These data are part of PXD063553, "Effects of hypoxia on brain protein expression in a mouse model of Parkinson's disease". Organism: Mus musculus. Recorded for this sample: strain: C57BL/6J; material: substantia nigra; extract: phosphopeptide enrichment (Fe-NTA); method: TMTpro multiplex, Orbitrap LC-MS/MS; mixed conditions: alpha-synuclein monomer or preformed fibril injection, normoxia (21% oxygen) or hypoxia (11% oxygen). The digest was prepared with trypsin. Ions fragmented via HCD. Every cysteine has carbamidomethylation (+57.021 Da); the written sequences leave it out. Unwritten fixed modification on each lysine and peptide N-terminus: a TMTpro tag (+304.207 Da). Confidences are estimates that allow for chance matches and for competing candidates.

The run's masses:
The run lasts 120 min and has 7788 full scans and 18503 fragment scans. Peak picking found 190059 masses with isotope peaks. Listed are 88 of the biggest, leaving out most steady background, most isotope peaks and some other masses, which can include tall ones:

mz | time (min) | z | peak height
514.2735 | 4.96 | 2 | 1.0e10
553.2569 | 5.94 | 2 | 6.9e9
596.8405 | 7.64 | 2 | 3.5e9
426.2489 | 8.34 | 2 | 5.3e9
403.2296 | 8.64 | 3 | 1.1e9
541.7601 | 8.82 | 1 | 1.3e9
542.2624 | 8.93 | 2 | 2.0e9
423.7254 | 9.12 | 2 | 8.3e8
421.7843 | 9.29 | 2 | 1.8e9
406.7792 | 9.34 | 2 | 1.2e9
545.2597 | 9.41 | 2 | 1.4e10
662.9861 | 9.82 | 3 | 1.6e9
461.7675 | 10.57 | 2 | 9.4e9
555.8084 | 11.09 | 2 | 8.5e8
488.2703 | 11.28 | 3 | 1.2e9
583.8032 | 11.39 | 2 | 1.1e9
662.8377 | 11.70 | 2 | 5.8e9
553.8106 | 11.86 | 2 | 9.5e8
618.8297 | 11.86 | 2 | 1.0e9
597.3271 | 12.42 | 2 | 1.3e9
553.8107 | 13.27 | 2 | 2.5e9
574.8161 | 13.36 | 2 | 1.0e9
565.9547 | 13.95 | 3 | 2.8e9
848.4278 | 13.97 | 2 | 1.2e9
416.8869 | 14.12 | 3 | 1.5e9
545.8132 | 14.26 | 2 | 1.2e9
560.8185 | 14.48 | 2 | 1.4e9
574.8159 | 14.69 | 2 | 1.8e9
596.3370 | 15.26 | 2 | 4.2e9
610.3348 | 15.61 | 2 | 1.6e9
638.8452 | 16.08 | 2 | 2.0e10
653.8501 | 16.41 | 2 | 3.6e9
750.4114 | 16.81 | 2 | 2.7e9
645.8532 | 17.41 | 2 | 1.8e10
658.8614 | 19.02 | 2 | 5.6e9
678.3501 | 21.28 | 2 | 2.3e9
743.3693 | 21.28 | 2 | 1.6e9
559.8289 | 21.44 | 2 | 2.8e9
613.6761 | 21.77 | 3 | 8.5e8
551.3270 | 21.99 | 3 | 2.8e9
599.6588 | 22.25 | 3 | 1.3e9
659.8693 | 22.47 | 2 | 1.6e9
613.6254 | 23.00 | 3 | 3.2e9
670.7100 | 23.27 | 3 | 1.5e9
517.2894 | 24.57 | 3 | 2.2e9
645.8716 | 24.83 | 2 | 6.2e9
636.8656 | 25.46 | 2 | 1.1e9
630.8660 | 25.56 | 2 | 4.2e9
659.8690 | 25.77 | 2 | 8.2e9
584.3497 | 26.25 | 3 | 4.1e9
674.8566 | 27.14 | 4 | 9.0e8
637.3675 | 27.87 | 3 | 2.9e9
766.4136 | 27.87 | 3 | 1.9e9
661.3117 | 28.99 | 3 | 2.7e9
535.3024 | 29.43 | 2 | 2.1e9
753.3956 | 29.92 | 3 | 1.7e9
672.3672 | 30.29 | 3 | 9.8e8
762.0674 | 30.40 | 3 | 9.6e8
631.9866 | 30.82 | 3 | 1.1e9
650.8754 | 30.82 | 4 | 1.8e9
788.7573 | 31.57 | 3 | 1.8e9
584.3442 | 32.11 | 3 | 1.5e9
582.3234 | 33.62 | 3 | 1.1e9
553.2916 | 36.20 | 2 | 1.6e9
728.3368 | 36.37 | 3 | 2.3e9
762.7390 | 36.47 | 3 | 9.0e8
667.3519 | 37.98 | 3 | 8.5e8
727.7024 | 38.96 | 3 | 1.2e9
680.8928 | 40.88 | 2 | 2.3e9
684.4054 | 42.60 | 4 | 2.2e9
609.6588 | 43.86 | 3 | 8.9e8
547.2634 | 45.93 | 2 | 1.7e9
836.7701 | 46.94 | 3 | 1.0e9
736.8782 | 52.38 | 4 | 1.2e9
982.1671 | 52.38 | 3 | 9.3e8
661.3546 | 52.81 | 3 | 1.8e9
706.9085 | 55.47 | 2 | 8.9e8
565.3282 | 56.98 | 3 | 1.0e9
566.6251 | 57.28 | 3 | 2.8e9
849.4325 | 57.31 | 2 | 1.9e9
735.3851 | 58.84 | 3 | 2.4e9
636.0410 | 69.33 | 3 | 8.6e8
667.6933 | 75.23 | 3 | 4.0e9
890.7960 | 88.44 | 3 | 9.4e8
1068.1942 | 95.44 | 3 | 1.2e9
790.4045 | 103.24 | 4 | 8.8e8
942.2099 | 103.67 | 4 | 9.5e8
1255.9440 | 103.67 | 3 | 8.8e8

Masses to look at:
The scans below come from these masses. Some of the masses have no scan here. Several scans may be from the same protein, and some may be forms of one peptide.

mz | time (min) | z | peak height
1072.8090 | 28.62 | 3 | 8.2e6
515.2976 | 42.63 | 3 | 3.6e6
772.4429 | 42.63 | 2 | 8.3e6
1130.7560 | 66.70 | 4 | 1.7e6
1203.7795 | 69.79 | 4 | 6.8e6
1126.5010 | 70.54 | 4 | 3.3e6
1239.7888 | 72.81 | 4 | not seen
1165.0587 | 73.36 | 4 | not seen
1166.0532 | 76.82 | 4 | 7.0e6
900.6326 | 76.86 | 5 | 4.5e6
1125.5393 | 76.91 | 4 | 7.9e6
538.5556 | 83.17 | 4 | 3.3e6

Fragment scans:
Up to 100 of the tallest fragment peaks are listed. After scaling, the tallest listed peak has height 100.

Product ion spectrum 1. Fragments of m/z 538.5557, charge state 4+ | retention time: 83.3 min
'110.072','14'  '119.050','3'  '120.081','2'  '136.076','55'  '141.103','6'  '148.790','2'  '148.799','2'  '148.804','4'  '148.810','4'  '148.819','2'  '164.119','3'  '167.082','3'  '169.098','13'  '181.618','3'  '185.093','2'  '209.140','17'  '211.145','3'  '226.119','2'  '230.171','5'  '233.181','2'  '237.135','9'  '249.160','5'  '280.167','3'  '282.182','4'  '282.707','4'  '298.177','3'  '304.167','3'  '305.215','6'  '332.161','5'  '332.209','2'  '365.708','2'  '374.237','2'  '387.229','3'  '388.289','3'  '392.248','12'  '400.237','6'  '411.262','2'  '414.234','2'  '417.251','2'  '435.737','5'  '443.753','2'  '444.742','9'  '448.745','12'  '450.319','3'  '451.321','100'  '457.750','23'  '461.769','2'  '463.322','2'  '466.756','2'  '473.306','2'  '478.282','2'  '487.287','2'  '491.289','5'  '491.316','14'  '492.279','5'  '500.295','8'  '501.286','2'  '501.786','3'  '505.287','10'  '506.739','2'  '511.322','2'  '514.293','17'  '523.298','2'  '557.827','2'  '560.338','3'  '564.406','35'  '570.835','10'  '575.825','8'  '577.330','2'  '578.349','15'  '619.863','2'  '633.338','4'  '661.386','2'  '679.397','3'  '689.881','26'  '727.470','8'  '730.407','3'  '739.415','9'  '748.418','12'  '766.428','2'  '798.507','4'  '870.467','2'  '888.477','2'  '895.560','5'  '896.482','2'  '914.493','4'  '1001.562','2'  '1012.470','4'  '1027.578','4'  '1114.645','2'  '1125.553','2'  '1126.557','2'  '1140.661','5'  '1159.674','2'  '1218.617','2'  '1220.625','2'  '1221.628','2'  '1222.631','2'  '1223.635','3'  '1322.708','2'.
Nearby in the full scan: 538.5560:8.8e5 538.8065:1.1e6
Marked peaks: y1 +K 451.321, y2 +L 564.406, y2++ 282.707, y3 +Y 727.470, y4 +A 798.507, y5 +P 895.560, b1 +S 392.248, b2 +V 491.316, b3 +S 578.349, b4 +T 679.397, b2-H2O 473.306, b3-H2O 560.338, b4-H2O 661.386, b5-H3PO4 748.418, b7-H2O 1012.470, b8-H2O 1125.553, a2 463.322, internal PA-CO 141.103, internal PS-H2O 167.082, internal PA 169.098, internal PS 185.093, internal LP 211.145, internal PSI-H2O 280.167, internal LPA 282.182, internal PSI 298.177, internal PAY 332.161, internal PSIL 411.262, imm(Y) 136.076, whole tag 305.215, b8-H2O isotope 1126.557
Call: SVSTS[+79.9663]PSILPAYLK
Confidence: fair
Alternative assignments: SVSTSPS[+79.9663]ILPAYLK (speculative)
These differ only in where the modification sits.
Source protein: G protein-regulated inducer of neurite outgrowth 3 (Gprin3, Q8BWS5)

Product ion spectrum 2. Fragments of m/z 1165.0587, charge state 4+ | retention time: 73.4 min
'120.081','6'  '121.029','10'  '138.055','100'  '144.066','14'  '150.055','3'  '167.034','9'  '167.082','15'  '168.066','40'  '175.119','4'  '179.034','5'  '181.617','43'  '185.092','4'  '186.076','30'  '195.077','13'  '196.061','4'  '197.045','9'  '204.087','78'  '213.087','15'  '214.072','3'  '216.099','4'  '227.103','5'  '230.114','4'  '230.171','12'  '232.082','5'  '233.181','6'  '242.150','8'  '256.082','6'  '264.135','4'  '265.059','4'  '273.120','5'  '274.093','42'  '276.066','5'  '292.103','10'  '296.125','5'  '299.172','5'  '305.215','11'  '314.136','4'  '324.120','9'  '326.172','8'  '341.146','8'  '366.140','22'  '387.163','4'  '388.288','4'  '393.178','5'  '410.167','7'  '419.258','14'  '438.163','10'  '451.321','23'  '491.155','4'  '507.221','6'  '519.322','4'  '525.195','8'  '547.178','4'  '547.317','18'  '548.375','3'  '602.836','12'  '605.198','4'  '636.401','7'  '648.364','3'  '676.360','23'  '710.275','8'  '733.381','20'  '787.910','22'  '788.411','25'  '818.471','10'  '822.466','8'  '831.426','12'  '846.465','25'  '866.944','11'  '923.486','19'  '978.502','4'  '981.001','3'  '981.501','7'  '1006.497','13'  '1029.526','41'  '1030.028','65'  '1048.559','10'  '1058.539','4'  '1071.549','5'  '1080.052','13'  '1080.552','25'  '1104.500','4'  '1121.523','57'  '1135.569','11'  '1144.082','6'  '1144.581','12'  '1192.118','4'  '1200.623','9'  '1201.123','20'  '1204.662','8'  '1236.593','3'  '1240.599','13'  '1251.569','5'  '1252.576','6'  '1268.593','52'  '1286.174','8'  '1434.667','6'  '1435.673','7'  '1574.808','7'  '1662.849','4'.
Marked peaks: y1 +K 451.321, y3 +GQ 636.401, y5 +GE 822.466, y7 +PE 1048.559, y8 +R 1204.662, y8++ 602.836, y12 1574.808, y12++ 787.910, y13++ +S 831.426, y14++ +A 866.944, y15++ +I 923.486, y16++ +D 981.001, y17++ +P 1029.526, y18++ +T 1080.052, y19++ +Q 1144.082, y20++ +L 1200.623, b1 +N 419.258, b2 +Q 547.317, b3 +E 676.360, b4 +G 733.381, b5 +L 846.465, b6 +C 1006.497, b7 +D 1121.523, b8 +F 1268.593, y19-NH3++ 1135.569, y20-NH3++ 1192.118, b7-NH3 1104.500, b8-NH3 1251.569, b10-H3PO4 1434.667, a2 519.322, a3 648.364, a5 818.471, a6 978.502, a8 1240.599, internal SQG 273.120, internal TPD-H2O 296.125, internal QGI 299.172, internal TPD 314.136, internal PDI 326.172, internal PEN 341.146, internal NSQG 387.163, internal PS[+79.9663]PE 491.155, internal PS[+79.9663]PEN 605.198, imm(F) 120.081, whole tag 305.215, y12++ isotope 788.411, y16++ isotope 981.501, y17++ isotope 1030.028, y18++ isotope 1080.552, y19++ isotope 1144.581, y20++ isotope 1201.123, b8-NH3 isotope 1252.576, b10-H3PO4 isotope 1435.673
Call: NQEGLCDFPS[+79.9663]PENSQGILQTPDIASPSADRPEGEGQK
Confidence: good
Alternative assignments: NQEGLCDFPSPENS[+79.9663]QGILQTPDIASPSADRPEGEGQK (speculative)
These differ only in where the modification sits.
Source protein: G protein-regulated inducer of neurite outgrowth 3 (Gprin3, Q8BWS5)

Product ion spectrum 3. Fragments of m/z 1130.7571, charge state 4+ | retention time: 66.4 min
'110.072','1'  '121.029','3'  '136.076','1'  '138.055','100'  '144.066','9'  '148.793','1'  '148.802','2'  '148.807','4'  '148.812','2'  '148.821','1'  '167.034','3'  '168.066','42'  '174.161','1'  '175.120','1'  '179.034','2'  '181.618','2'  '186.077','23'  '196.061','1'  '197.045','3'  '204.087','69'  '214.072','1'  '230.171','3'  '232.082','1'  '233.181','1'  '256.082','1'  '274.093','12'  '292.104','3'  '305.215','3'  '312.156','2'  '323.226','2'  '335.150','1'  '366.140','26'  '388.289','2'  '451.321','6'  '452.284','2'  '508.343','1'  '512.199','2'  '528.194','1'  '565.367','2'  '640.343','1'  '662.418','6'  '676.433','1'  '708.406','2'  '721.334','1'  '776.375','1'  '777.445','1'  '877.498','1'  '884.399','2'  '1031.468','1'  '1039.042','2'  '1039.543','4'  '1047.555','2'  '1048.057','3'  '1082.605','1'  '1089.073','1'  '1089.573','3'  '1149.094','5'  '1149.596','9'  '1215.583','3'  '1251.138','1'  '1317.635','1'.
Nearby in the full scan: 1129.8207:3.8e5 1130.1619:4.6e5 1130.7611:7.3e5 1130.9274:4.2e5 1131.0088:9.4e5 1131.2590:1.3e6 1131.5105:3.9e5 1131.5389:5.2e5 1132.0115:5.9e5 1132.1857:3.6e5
Marked peaks: y1 +R 175.120, y2 +C 335.150, y6 776.375, y10 1215.583, b1 +F 452.284, b2 +L 565.367, oxonium HexNAc fragment 138.055, oxonium HexNAc fragment 144.066, oxonium HexNAc-2H2O 168.066, oxonium HexNAc-H2O 186.077, oxonium HexNAc 204.087, oxonium HexHexNAc 366.140, oxonium HexHexNAcFuc 512.199, oxonium Hex2HexNAc 528.194, Y0++ 1047.555, Y1++ 1149.094, whole tag 305.215, Y0++ isotope 1048.057, Y1++ isotope 1149.596
Call: FLNVTPNVEVNVECR with an N-glycan of about 2426 Da, composition not settled
Confidence: good
Source protein: Sodium/potassium-transporting ATPase subunit beta-2 (Atp1b2, P14231)

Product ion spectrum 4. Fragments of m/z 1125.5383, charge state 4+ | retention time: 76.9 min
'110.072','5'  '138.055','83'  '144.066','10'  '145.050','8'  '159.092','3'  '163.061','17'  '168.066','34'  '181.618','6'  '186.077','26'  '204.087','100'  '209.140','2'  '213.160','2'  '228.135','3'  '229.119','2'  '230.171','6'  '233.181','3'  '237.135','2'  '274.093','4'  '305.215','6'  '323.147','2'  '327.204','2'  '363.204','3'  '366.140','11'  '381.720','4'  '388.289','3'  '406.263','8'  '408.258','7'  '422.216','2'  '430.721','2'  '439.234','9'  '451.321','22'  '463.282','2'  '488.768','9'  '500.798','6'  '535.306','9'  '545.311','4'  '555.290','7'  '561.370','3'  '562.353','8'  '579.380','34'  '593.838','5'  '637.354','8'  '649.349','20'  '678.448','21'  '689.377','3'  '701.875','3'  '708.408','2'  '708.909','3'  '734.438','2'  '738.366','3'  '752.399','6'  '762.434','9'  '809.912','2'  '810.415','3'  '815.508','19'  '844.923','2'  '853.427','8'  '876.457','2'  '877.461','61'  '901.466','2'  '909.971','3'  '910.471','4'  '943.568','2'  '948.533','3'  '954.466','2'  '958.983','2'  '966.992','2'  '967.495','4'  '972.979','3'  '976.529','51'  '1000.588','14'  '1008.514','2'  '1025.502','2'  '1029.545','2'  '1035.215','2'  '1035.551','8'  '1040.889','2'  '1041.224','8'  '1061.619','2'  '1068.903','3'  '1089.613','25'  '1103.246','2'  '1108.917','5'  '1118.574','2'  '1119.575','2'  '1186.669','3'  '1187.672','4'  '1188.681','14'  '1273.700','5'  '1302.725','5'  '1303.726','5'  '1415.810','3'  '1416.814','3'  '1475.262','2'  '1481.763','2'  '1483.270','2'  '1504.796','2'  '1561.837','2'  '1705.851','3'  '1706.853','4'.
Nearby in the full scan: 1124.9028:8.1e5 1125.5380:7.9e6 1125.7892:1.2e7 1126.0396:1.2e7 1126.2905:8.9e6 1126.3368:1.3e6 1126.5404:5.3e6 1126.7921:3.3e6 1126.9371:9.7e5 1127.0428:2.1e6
Marked peaks: -
Call: not identified

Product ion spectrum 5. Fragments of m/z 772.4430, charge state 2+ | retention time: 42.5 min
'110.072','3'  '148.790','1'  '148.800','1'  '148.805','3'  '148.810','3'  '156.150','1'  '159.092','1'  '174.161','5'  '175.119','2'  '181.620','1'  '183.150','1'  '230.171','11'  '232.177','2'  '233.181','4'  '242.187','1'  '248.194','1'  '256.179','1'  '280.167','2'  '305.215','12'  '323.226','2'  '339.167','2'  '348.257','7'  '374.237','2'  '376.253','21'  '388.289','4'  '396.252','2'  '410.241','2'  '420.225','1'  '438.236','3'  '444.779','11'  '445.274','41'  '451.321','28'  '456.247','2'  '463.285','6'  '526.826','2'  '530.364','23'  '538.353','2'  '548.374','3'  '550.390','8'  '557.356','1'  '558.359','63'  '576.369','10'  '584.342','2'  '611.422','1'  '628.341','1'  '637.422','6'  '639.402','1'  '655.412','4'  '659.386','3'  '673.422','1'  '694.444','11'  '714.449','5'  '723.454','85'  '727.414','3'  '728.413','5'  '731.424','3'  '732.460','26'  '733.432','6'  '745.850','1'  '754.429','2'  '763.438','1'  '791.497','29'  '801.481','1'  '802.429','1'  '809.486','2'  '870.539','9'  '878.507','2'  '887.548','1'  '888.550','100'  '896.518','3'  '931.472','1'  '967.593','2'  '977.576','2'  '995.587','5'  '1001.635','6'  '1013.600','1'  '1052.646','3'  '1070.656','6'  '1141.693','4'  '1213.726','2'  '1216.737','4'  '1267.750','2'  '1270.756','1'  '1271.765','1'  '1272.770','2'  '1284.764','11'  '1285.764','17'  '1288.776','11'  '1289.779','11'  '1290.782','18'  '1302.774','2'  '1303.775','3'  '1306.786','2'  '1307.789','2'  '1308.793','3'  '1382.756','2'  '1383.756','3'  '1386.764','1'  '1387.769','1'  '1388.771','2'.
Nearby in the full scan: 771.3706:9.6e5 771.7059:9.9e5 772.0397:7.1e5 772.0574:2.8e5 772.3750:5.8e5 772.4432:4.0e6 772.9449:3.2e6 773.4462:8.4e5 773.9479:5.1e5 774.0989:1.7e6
Marked peaks: y1 +K 451.321, y2 +V 550.390, y3 +S 637.422, y4 +G 694.444, y5 +P 791.497, y5++ 396.252, y6 +P 888.550, y6++ 444.779, y7 +L 1001.635, b1 +A 376.253, y6-H2O 870.539, y8-H3PO4 1070.656, b2-H3PO4 445.274, b3-H3PO4 558.359, b4-H3PO4 655.412, b6-H3PO4 809.486, b7-H3PO4 896.518, b8-H3PO4 995.587, a1 348.257, a3 628.341, p-H3PO4++ 723.454, p-H2O++ 763.438, internal PPGS 339.167, internal PPGSV 438.236, whole tag 305.215
Call: AS[+79.9663]LPPGSVK
Confidence: firm
Source protein: Dedicator of cytokinesis protein 3 (Dock3, Q8CIQ7)

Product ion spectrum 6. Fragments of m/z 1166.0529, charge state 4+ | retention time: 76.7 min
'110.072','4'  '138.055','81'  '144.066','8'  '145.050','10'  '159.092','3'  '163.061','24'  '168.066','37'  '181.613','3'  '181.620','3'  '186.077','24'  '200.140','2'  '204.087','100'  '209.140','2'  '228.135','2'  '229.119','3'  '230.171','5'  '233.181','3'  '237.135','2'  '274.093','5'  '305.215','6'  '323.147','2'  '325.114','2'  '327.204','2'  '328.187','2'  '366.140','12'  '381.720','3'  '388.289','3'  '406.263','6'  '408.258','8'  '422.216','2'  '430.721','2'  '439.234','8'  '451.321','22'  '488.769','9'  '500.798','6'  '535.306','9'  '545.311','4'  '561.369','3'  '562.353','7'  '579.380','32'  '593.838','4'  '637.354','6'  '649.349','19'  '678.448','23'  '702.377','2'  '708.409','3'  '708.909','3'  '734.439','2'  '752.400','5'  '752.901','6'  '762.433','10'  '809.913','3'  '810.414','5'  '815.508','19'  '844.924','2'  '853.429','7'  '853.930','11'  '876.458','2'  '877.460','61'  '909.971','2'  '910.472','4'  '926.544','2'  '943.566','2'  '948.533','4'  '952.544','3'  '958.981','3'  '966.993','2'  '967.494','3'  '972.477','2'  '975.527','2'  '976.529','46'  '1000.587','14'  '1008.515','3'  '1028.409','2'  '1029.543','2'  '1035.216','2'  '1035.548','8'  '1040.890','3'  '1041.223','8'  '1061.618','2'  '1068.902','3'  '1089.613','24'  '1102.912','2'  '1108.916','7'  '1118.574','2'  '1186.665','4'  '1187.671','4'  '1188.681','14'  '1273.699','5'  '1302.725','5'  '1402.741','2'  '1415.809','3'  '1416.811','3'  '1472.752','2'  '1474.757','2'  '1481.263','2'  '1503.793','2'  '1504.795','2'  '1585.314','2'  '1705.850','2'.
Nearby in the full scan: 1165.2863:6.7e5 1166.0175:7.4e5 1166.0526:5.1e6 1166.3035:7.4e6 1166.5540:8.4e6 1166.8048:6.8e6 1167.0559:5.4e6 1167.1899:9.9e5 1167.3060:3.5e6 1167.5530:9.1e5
Marked peaks: -
Call: unknown

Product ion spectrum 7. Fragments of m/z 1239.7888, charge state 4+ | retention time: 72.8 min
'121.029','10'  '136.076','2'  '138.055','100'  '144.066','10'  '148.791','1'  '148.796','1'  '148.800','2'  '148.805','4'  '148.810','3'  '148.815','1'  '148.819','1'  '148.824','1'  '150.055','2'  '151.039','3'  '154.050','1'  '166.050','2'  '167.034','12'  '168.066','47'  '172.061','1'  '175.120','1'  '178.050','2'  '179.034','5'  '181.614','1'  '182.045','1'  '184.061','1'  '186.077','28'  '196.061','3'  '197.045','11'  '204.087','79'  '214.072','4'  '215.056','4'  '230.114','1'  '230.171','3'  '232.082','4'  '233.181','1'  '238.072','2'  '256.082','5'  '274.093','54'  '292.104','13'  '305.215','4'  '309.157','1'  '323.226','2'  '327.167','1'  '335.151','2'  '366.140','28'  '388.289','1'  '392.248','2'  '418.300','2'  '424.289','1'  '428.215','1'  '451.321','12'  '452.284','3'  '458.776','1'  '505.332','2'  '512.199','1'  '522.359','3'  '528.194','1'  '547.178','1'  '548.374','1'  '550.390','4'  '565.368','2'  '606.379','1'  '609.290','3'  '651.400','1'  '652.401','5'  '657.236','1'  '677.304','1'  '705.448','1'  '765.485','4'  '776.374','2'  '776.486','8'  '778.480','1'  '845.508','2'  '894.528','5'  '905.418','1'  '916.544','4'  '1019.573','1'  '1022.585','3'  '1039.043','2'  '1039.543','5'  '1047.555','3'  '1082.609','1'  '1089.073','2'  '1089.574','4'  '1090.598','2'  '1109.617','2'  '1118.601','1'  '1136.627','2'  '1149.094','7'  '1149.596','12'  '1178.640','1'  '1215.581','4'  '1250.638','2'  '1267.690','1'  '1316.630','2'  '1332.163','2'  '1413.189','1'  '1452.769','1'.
Marked peaks: y1 +R 175.120, y2 +C 335.151, y5 +NVE 677.304, y6 +V 776.374, y7 +E 905.418, y10 +PNV 1215.581, y11 +T 1316.630, b1 +F 452.284, b2 +L 565.368, b4 +NV 778.480, a1 424.289, oxonium HexNAc fragment 138.055, oxonium HexNAc fragment 144.066, oxonium HexNAc-2H2O 168.066, oxonium HexNAc-H2O 186.077, oxonium HexNAc 204.087, oxonium NeuAc-H2O 274.093, oxonium NeuAc 292.104, oxonium HexHexNAc 366.140, oxonium HexHexNAcFuc 512.199, oxonium Hex2HexNAc 528.194, oxonium HexHexNAcNeuAc 657.236, Y0++ 1047.555, Y1++ 1149.094, Y2++ 1250.638, whole tag 305.215, Y1++ isotope 1149.596
Call: FLNVTPNVEVNVECR, glycosylated (about 2862 Da of glycan, composition uncertain)
Confidence: good
Source protein: Sodium/potassium-transporting ATPase subunit beta-2 (Atp1b2, P14231)

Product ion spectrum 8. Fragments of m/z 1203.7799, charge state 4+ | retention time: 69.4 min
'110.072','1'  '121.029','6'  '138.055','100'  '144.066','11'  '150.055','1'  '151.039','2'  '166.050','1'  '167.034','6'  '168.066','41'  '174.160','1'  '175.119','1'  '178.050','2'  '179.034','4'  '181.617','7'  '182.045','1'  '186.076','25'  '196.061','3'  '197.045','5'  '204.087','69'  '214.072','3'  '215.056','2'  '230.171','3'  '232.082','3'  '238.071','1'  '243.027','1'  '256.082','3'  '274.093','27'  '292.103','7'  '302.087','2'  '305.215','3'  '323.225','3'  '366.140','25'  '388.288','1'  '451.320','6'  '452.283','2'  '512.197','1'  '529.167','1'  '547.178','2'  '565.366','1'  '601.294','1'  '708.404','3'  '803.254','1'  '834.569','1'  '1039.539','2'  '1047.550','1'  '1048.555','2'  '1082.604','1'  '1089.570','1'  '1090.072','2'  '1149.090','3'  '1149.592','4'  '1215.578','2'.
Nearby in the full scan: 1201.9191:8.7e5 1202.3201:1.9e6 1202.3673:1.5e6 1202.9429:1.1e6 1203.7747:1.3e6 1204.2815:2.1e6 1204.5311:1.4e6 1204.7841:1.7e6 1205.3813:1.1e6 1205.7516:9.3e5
Marked peaks: y1 +R 175.119, y10 1215.578, b1 +F 452.283, b2 +L 565.366, oxonium HexNAc fragment 138.055, oxonium HexNAc fragment 144.066, oxonium HexNAc-2H2O 168.066, oxonium HexNAc-H2O 186.076, oxonium HexNAc 204.087, oxonium NeuAc-H2O 274.093, oxonium NeuAc 292.103, oxonium HexHexNAc 366.140, oxonium HexHexNAcFuc 512.197, Y0++ 1047.550, Y1++ 1149.090, whole tag 305.215, Y1++ isotope 1149.592
Call: FLN[+2715.9626]VTPNVEVNVECR as its M+2 isotope
Confidence: good
Source protein: Sodium/potassium-transporting ATPase subunit beta-2 (Atp1b2, P14231)

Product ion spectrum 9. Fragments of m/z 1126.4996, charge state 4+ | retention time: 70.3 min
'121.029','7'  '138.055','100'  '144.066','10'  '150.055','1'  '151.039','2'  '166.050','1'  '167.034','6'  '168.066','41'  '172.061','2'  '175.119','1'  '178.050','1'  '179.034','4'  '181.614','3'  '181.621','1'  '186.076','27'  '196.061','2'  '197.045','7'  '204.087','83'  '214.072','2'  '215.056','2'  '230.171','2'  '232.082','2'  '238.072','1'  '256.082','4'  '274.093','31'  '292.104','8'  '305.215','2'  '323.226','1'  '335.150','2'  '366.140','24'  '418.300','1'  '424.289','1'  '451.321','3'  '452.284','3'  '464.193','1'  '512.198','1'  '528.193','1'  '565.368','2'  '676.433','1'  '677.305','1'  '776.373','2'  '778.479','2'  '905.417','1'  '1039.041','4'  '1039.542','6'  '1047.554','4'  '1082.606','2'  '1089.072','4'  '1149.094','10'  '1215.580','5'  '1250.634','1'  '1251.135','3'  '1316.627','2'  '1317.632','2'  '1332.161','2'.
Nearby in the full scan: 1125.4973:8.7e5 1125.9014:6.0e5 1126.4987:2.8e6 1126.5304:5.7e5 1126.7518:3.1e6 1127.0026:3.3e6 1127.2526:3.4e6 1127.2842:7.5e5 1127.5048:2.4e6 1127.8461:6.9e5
Marked peaks: y1 +R 175.119, y2 +C 335.150, y3 +E 464.193, y5 +NV 677.305, y6 +V 776.373, y7 +E 905.417, y10 +PNV 1215.580, y11 +T 1316.627, b1 +F 452.284, b2 +L 565.368, b4 +NV 778.479, a1 424.289, oxonium HexNAc fragment 138.055, oxonium HexNAc fragment 144.066, oxonium HexNAc-2H2O 168.066, oxonium HexNAc-H2O 186.076, oxonium HexNAc 204.087, oxonium NeuAc-H2O 274.093, oxonium NeuAc 292.104, oxonium HexHexNAc 366.140, oxonium HexHexNAcFuc 512.198, oxonium Hex2HexNAc 528.193, Y0++ 1047.554, Y1++ 1149.094, Y2++ 1250.634, whole tag 305.215, Y2++ isotope 1251.135, y11 isotope 1317.632
Call: FLNVTPNVEVNVECR carrying about 2409 Da of N-glycan of unsettled composition
Confidence: good
Source protein: Sodium/potassium-transporting ATPase subunit beta-2 (Atp1b2, P14231)

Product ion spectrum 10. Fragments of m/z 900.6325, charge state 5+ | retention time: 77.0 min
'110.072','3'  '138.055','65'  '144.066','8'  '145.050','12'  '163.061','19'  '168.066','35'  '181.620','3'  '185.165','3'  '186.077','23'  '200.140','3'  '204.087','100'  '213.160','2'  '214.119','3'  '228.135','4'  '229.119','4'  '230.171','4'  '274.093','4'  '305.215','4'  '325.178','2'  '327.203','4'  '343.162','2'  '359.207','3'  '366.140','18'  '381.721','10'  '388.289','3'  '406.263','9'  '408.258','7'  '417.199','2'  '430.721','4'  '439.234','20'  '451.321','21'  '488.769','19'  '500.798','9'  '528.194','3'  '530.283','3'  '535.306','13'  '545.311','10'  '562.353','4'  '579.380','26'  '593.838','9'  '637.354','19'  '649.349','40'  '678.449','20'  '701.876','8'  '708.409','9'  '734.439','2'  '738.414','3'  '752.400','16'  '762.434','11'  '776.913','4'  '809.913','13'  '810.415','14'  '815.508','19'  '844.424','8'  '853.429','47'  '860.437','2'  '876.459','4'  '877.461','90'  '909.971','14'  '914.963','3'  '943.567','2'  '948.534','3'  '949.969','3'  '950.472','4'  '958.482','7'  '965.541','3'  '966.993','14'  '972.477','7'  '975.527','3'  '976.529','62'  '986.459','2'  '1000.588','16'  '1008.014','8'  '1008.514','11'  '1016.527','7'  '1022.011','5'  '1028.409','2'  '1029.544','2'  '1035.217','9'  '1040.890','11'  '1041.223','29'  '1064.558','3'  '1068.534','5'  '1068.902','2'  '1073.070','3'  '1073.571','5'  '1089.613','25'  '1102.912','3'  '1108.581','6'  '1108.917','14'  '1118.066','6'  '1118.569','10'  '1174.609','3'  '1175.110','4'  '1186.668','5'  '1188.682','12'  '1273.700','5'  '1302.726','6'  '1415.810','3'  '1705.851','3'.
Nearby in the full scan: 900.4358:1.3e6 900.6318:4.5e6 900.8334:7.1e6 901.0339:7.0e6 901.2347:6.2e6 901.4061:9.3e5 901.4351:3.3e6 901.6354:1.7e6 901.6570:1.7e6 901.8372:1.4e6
Marked peaks: y1 +K 451.321, y2 +Q 579.380, y3 +V 678.449, y4 +H 815.508, y4++ 408.258, y5 +Q 943.567, y6 +G 1000.588, y6++ 500.798, y7 +W 1186.668, y7++ 593.838, y8 +S 1273.700, y8++ 637.354, y9++ +E 701.876, y10++ +T 752.400, y11++ +D 809.913, y12 +S 1705.851, y12++ 853.429, y13++ +I 909.971, y14++ +N 966.993, y15++ +V 1016.527, y16++ +I 1073.070, b1 +T 406.263, b2 +E 535.306, b3 +N 649.349, b4 +L 762.434, b5 +D 877.461, b6 +V 976.529, b7 +I 1089.613, b8 +V 1188.682, b9 +N 1302.726, b10 +I 1415.810, y2-NH3 562.353, y12-H2O++ 844.424, y14-NH3++ 958.482, y15-NH3++ 1008.014, y16-NH3++ 1064.558, b5-NH3 860.437, a4 734.439, a6 948.534, oxonium HexNAc fragment 138.055, oxonium HexNAc fragment 144.066, oxonium HexNAc-2H2O 168.066, oxonium HexNAc-H2O 186.077, oxonium HexNAc 204.087, oxonium HexHexNAc 366.140, oxonium Hex2HexNAc 528.194, Y0+++ 1040.890, Y1+++ 1108.581, internal VI-CO 185.165, internal NL-CO 200.140, internal VI 213.160, internal VN 214.119, internal NL 228.135, internal LD 229.119, internal IVN 327.203, internal NLD 343.162, internal ISDT 417.199, imm(H) 110.072, whole tag 305.215, y11++ isotope 810.415, y15-NH3++ isotope 1008.514, Y0+++ isotope 1041.223, y16++ isotope 1073.571, Y1+++ isotope 1108.917
Call: TENLDVIVN[+1378.4757]ISDTESWGQHVQK
Confidence: good
Source protein: Sodium/potassium-transporting ATPase subunit beta-2 (Atp1b2, P14231)

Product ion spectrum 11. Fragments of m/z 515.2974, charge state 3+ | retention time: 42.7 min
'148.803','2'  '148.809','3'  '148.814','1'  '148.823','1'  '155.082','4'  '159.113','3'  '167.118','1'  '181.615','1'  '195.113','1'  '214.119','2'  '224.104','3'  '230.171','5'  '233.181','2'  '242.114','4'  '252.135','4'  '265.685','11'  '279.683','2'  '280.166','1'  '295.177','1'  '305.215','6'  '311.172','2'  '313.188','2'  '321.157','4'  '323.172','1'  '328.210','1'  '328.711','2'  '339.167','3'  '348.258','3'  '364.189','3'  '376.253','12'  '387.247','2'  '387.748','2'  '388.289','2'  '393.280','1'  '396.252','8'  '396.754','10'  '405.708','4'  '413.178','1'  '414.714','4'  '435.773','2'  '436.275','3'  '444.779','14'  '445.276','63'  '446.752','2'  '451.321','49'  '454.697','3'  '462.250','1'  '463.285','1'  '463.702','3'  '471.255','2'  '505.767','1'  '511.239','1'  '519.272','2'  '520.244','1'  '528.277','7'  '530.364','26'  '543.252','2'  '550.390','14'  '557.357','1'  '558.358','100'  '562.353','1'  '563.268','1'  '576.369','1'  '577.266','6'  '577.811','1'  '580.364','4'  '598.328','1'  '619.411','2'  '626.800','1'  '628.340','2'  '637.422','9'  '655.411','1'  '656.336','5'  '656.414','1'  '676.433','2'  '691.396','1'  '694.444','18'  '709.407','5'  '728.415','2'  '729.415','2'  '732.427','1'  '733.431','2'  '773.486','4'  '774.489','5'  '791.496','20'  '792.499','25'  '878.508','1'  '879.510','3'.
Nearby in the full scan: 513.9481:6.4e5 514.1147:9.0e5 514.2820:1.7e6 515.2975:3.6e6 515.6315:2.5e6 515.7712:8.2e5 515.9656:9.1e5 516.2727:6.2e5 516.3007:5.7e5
Same neutral mass as scan 5, in a different charge state and at about the same time. Recurring here: that scan's b1, y1, y2, y3, y4, y5, y5++ and y6++.
Marked peaks: y1 +K 451.321, y2 +V 550.390, y3 +S 637.422, y4 +G 694.444, y5 +P 791.496, y5++ 396.252, y6++ +P 444.779, b1 +A 376.253, b2 +S[+79.9663] 543.252, b3 +L 656.336, y3-H2O 619.411, y4-H2O 676.433, y5-H2O 773.486, y5-H2O++ 387.247, y6-H2O++ 435.773, b2-H3PO4 445.276, b3-H3PO4 558.358, b4-H3PO4 655.411, a1 348.258, a3 628.340, internal PG 155.082, internal PP-CO 167.118, internal PP 195.113, internal PGS-H2O 224.104, internal PGS 242.114, internal PPG 252.135, internal PPGS 339.167, whole tag 305.215
Call: AS[+79.9663]LPPGSVK
Confidence: firm
Source protein: Dedicator of cytokinesis protein 3 (Dock3, Q8CIQ7)

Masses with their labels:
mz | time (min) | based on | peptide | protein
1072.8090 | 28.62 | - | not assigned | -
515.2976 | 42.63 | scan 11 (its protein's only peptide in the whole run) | AS[+79.9663]LPPGSVK | Dock3 (rests on one peptide)
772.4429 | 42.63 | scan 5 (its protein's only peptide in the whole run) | AS[+79.9663]LPPGSVK | Dock3 (rests on one peptide)
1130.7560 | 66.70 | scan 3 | FLNVTPNVEVNVECR with an N-glycan of about 2426 Da, composition not settled | Atp1b2
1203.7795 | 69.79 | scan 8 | FLN[+2715.9626]VTPNVEVNVECR as its M+2 isotope | Atp1b2
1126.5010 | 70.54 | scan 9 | FLNVTPNVEVNVECR with an N-glycan of about 2409 Da, composition not settled | Atp1b2
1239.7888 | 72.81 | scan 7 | FLNVTPNVEVNVECR, glycosylated (about 2862 Da of glycan, composition uncertain) | Atp1b2
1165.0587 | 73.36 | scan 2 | NQEGLCDFPS[+79.9663]PENSQGILQTPDIASPSADRPEGEGQK (site uncertain) | Gprin3
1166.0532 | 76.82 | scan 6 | not assigned | -
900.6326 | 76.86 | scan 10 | TENLDVIVN[+1378.4757]ISDTESWGQHVQK | Atp1b2
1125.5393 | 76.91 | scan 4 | not assigned | -
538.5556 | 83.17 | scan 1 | SVSTS[+79.9663]PSILPAYLK (site uncertain) | Gprin3

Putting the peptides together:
- Scans 1 and 2: 2 peptides of G protein-regulated inducer of neurite outgrowth 3 (Gprin3, Q8BWS5). These scans cover residues 181-217 and 323-336 of its 763 residues.
- Scans 3, 7, 8, 9 and 10: 2 peptides of Sodium/potassium-transporting ATPase subunit beta-2 (Atp1b2, P14231). These scans cover residues 88-109 and 248-262 of its 290 residues.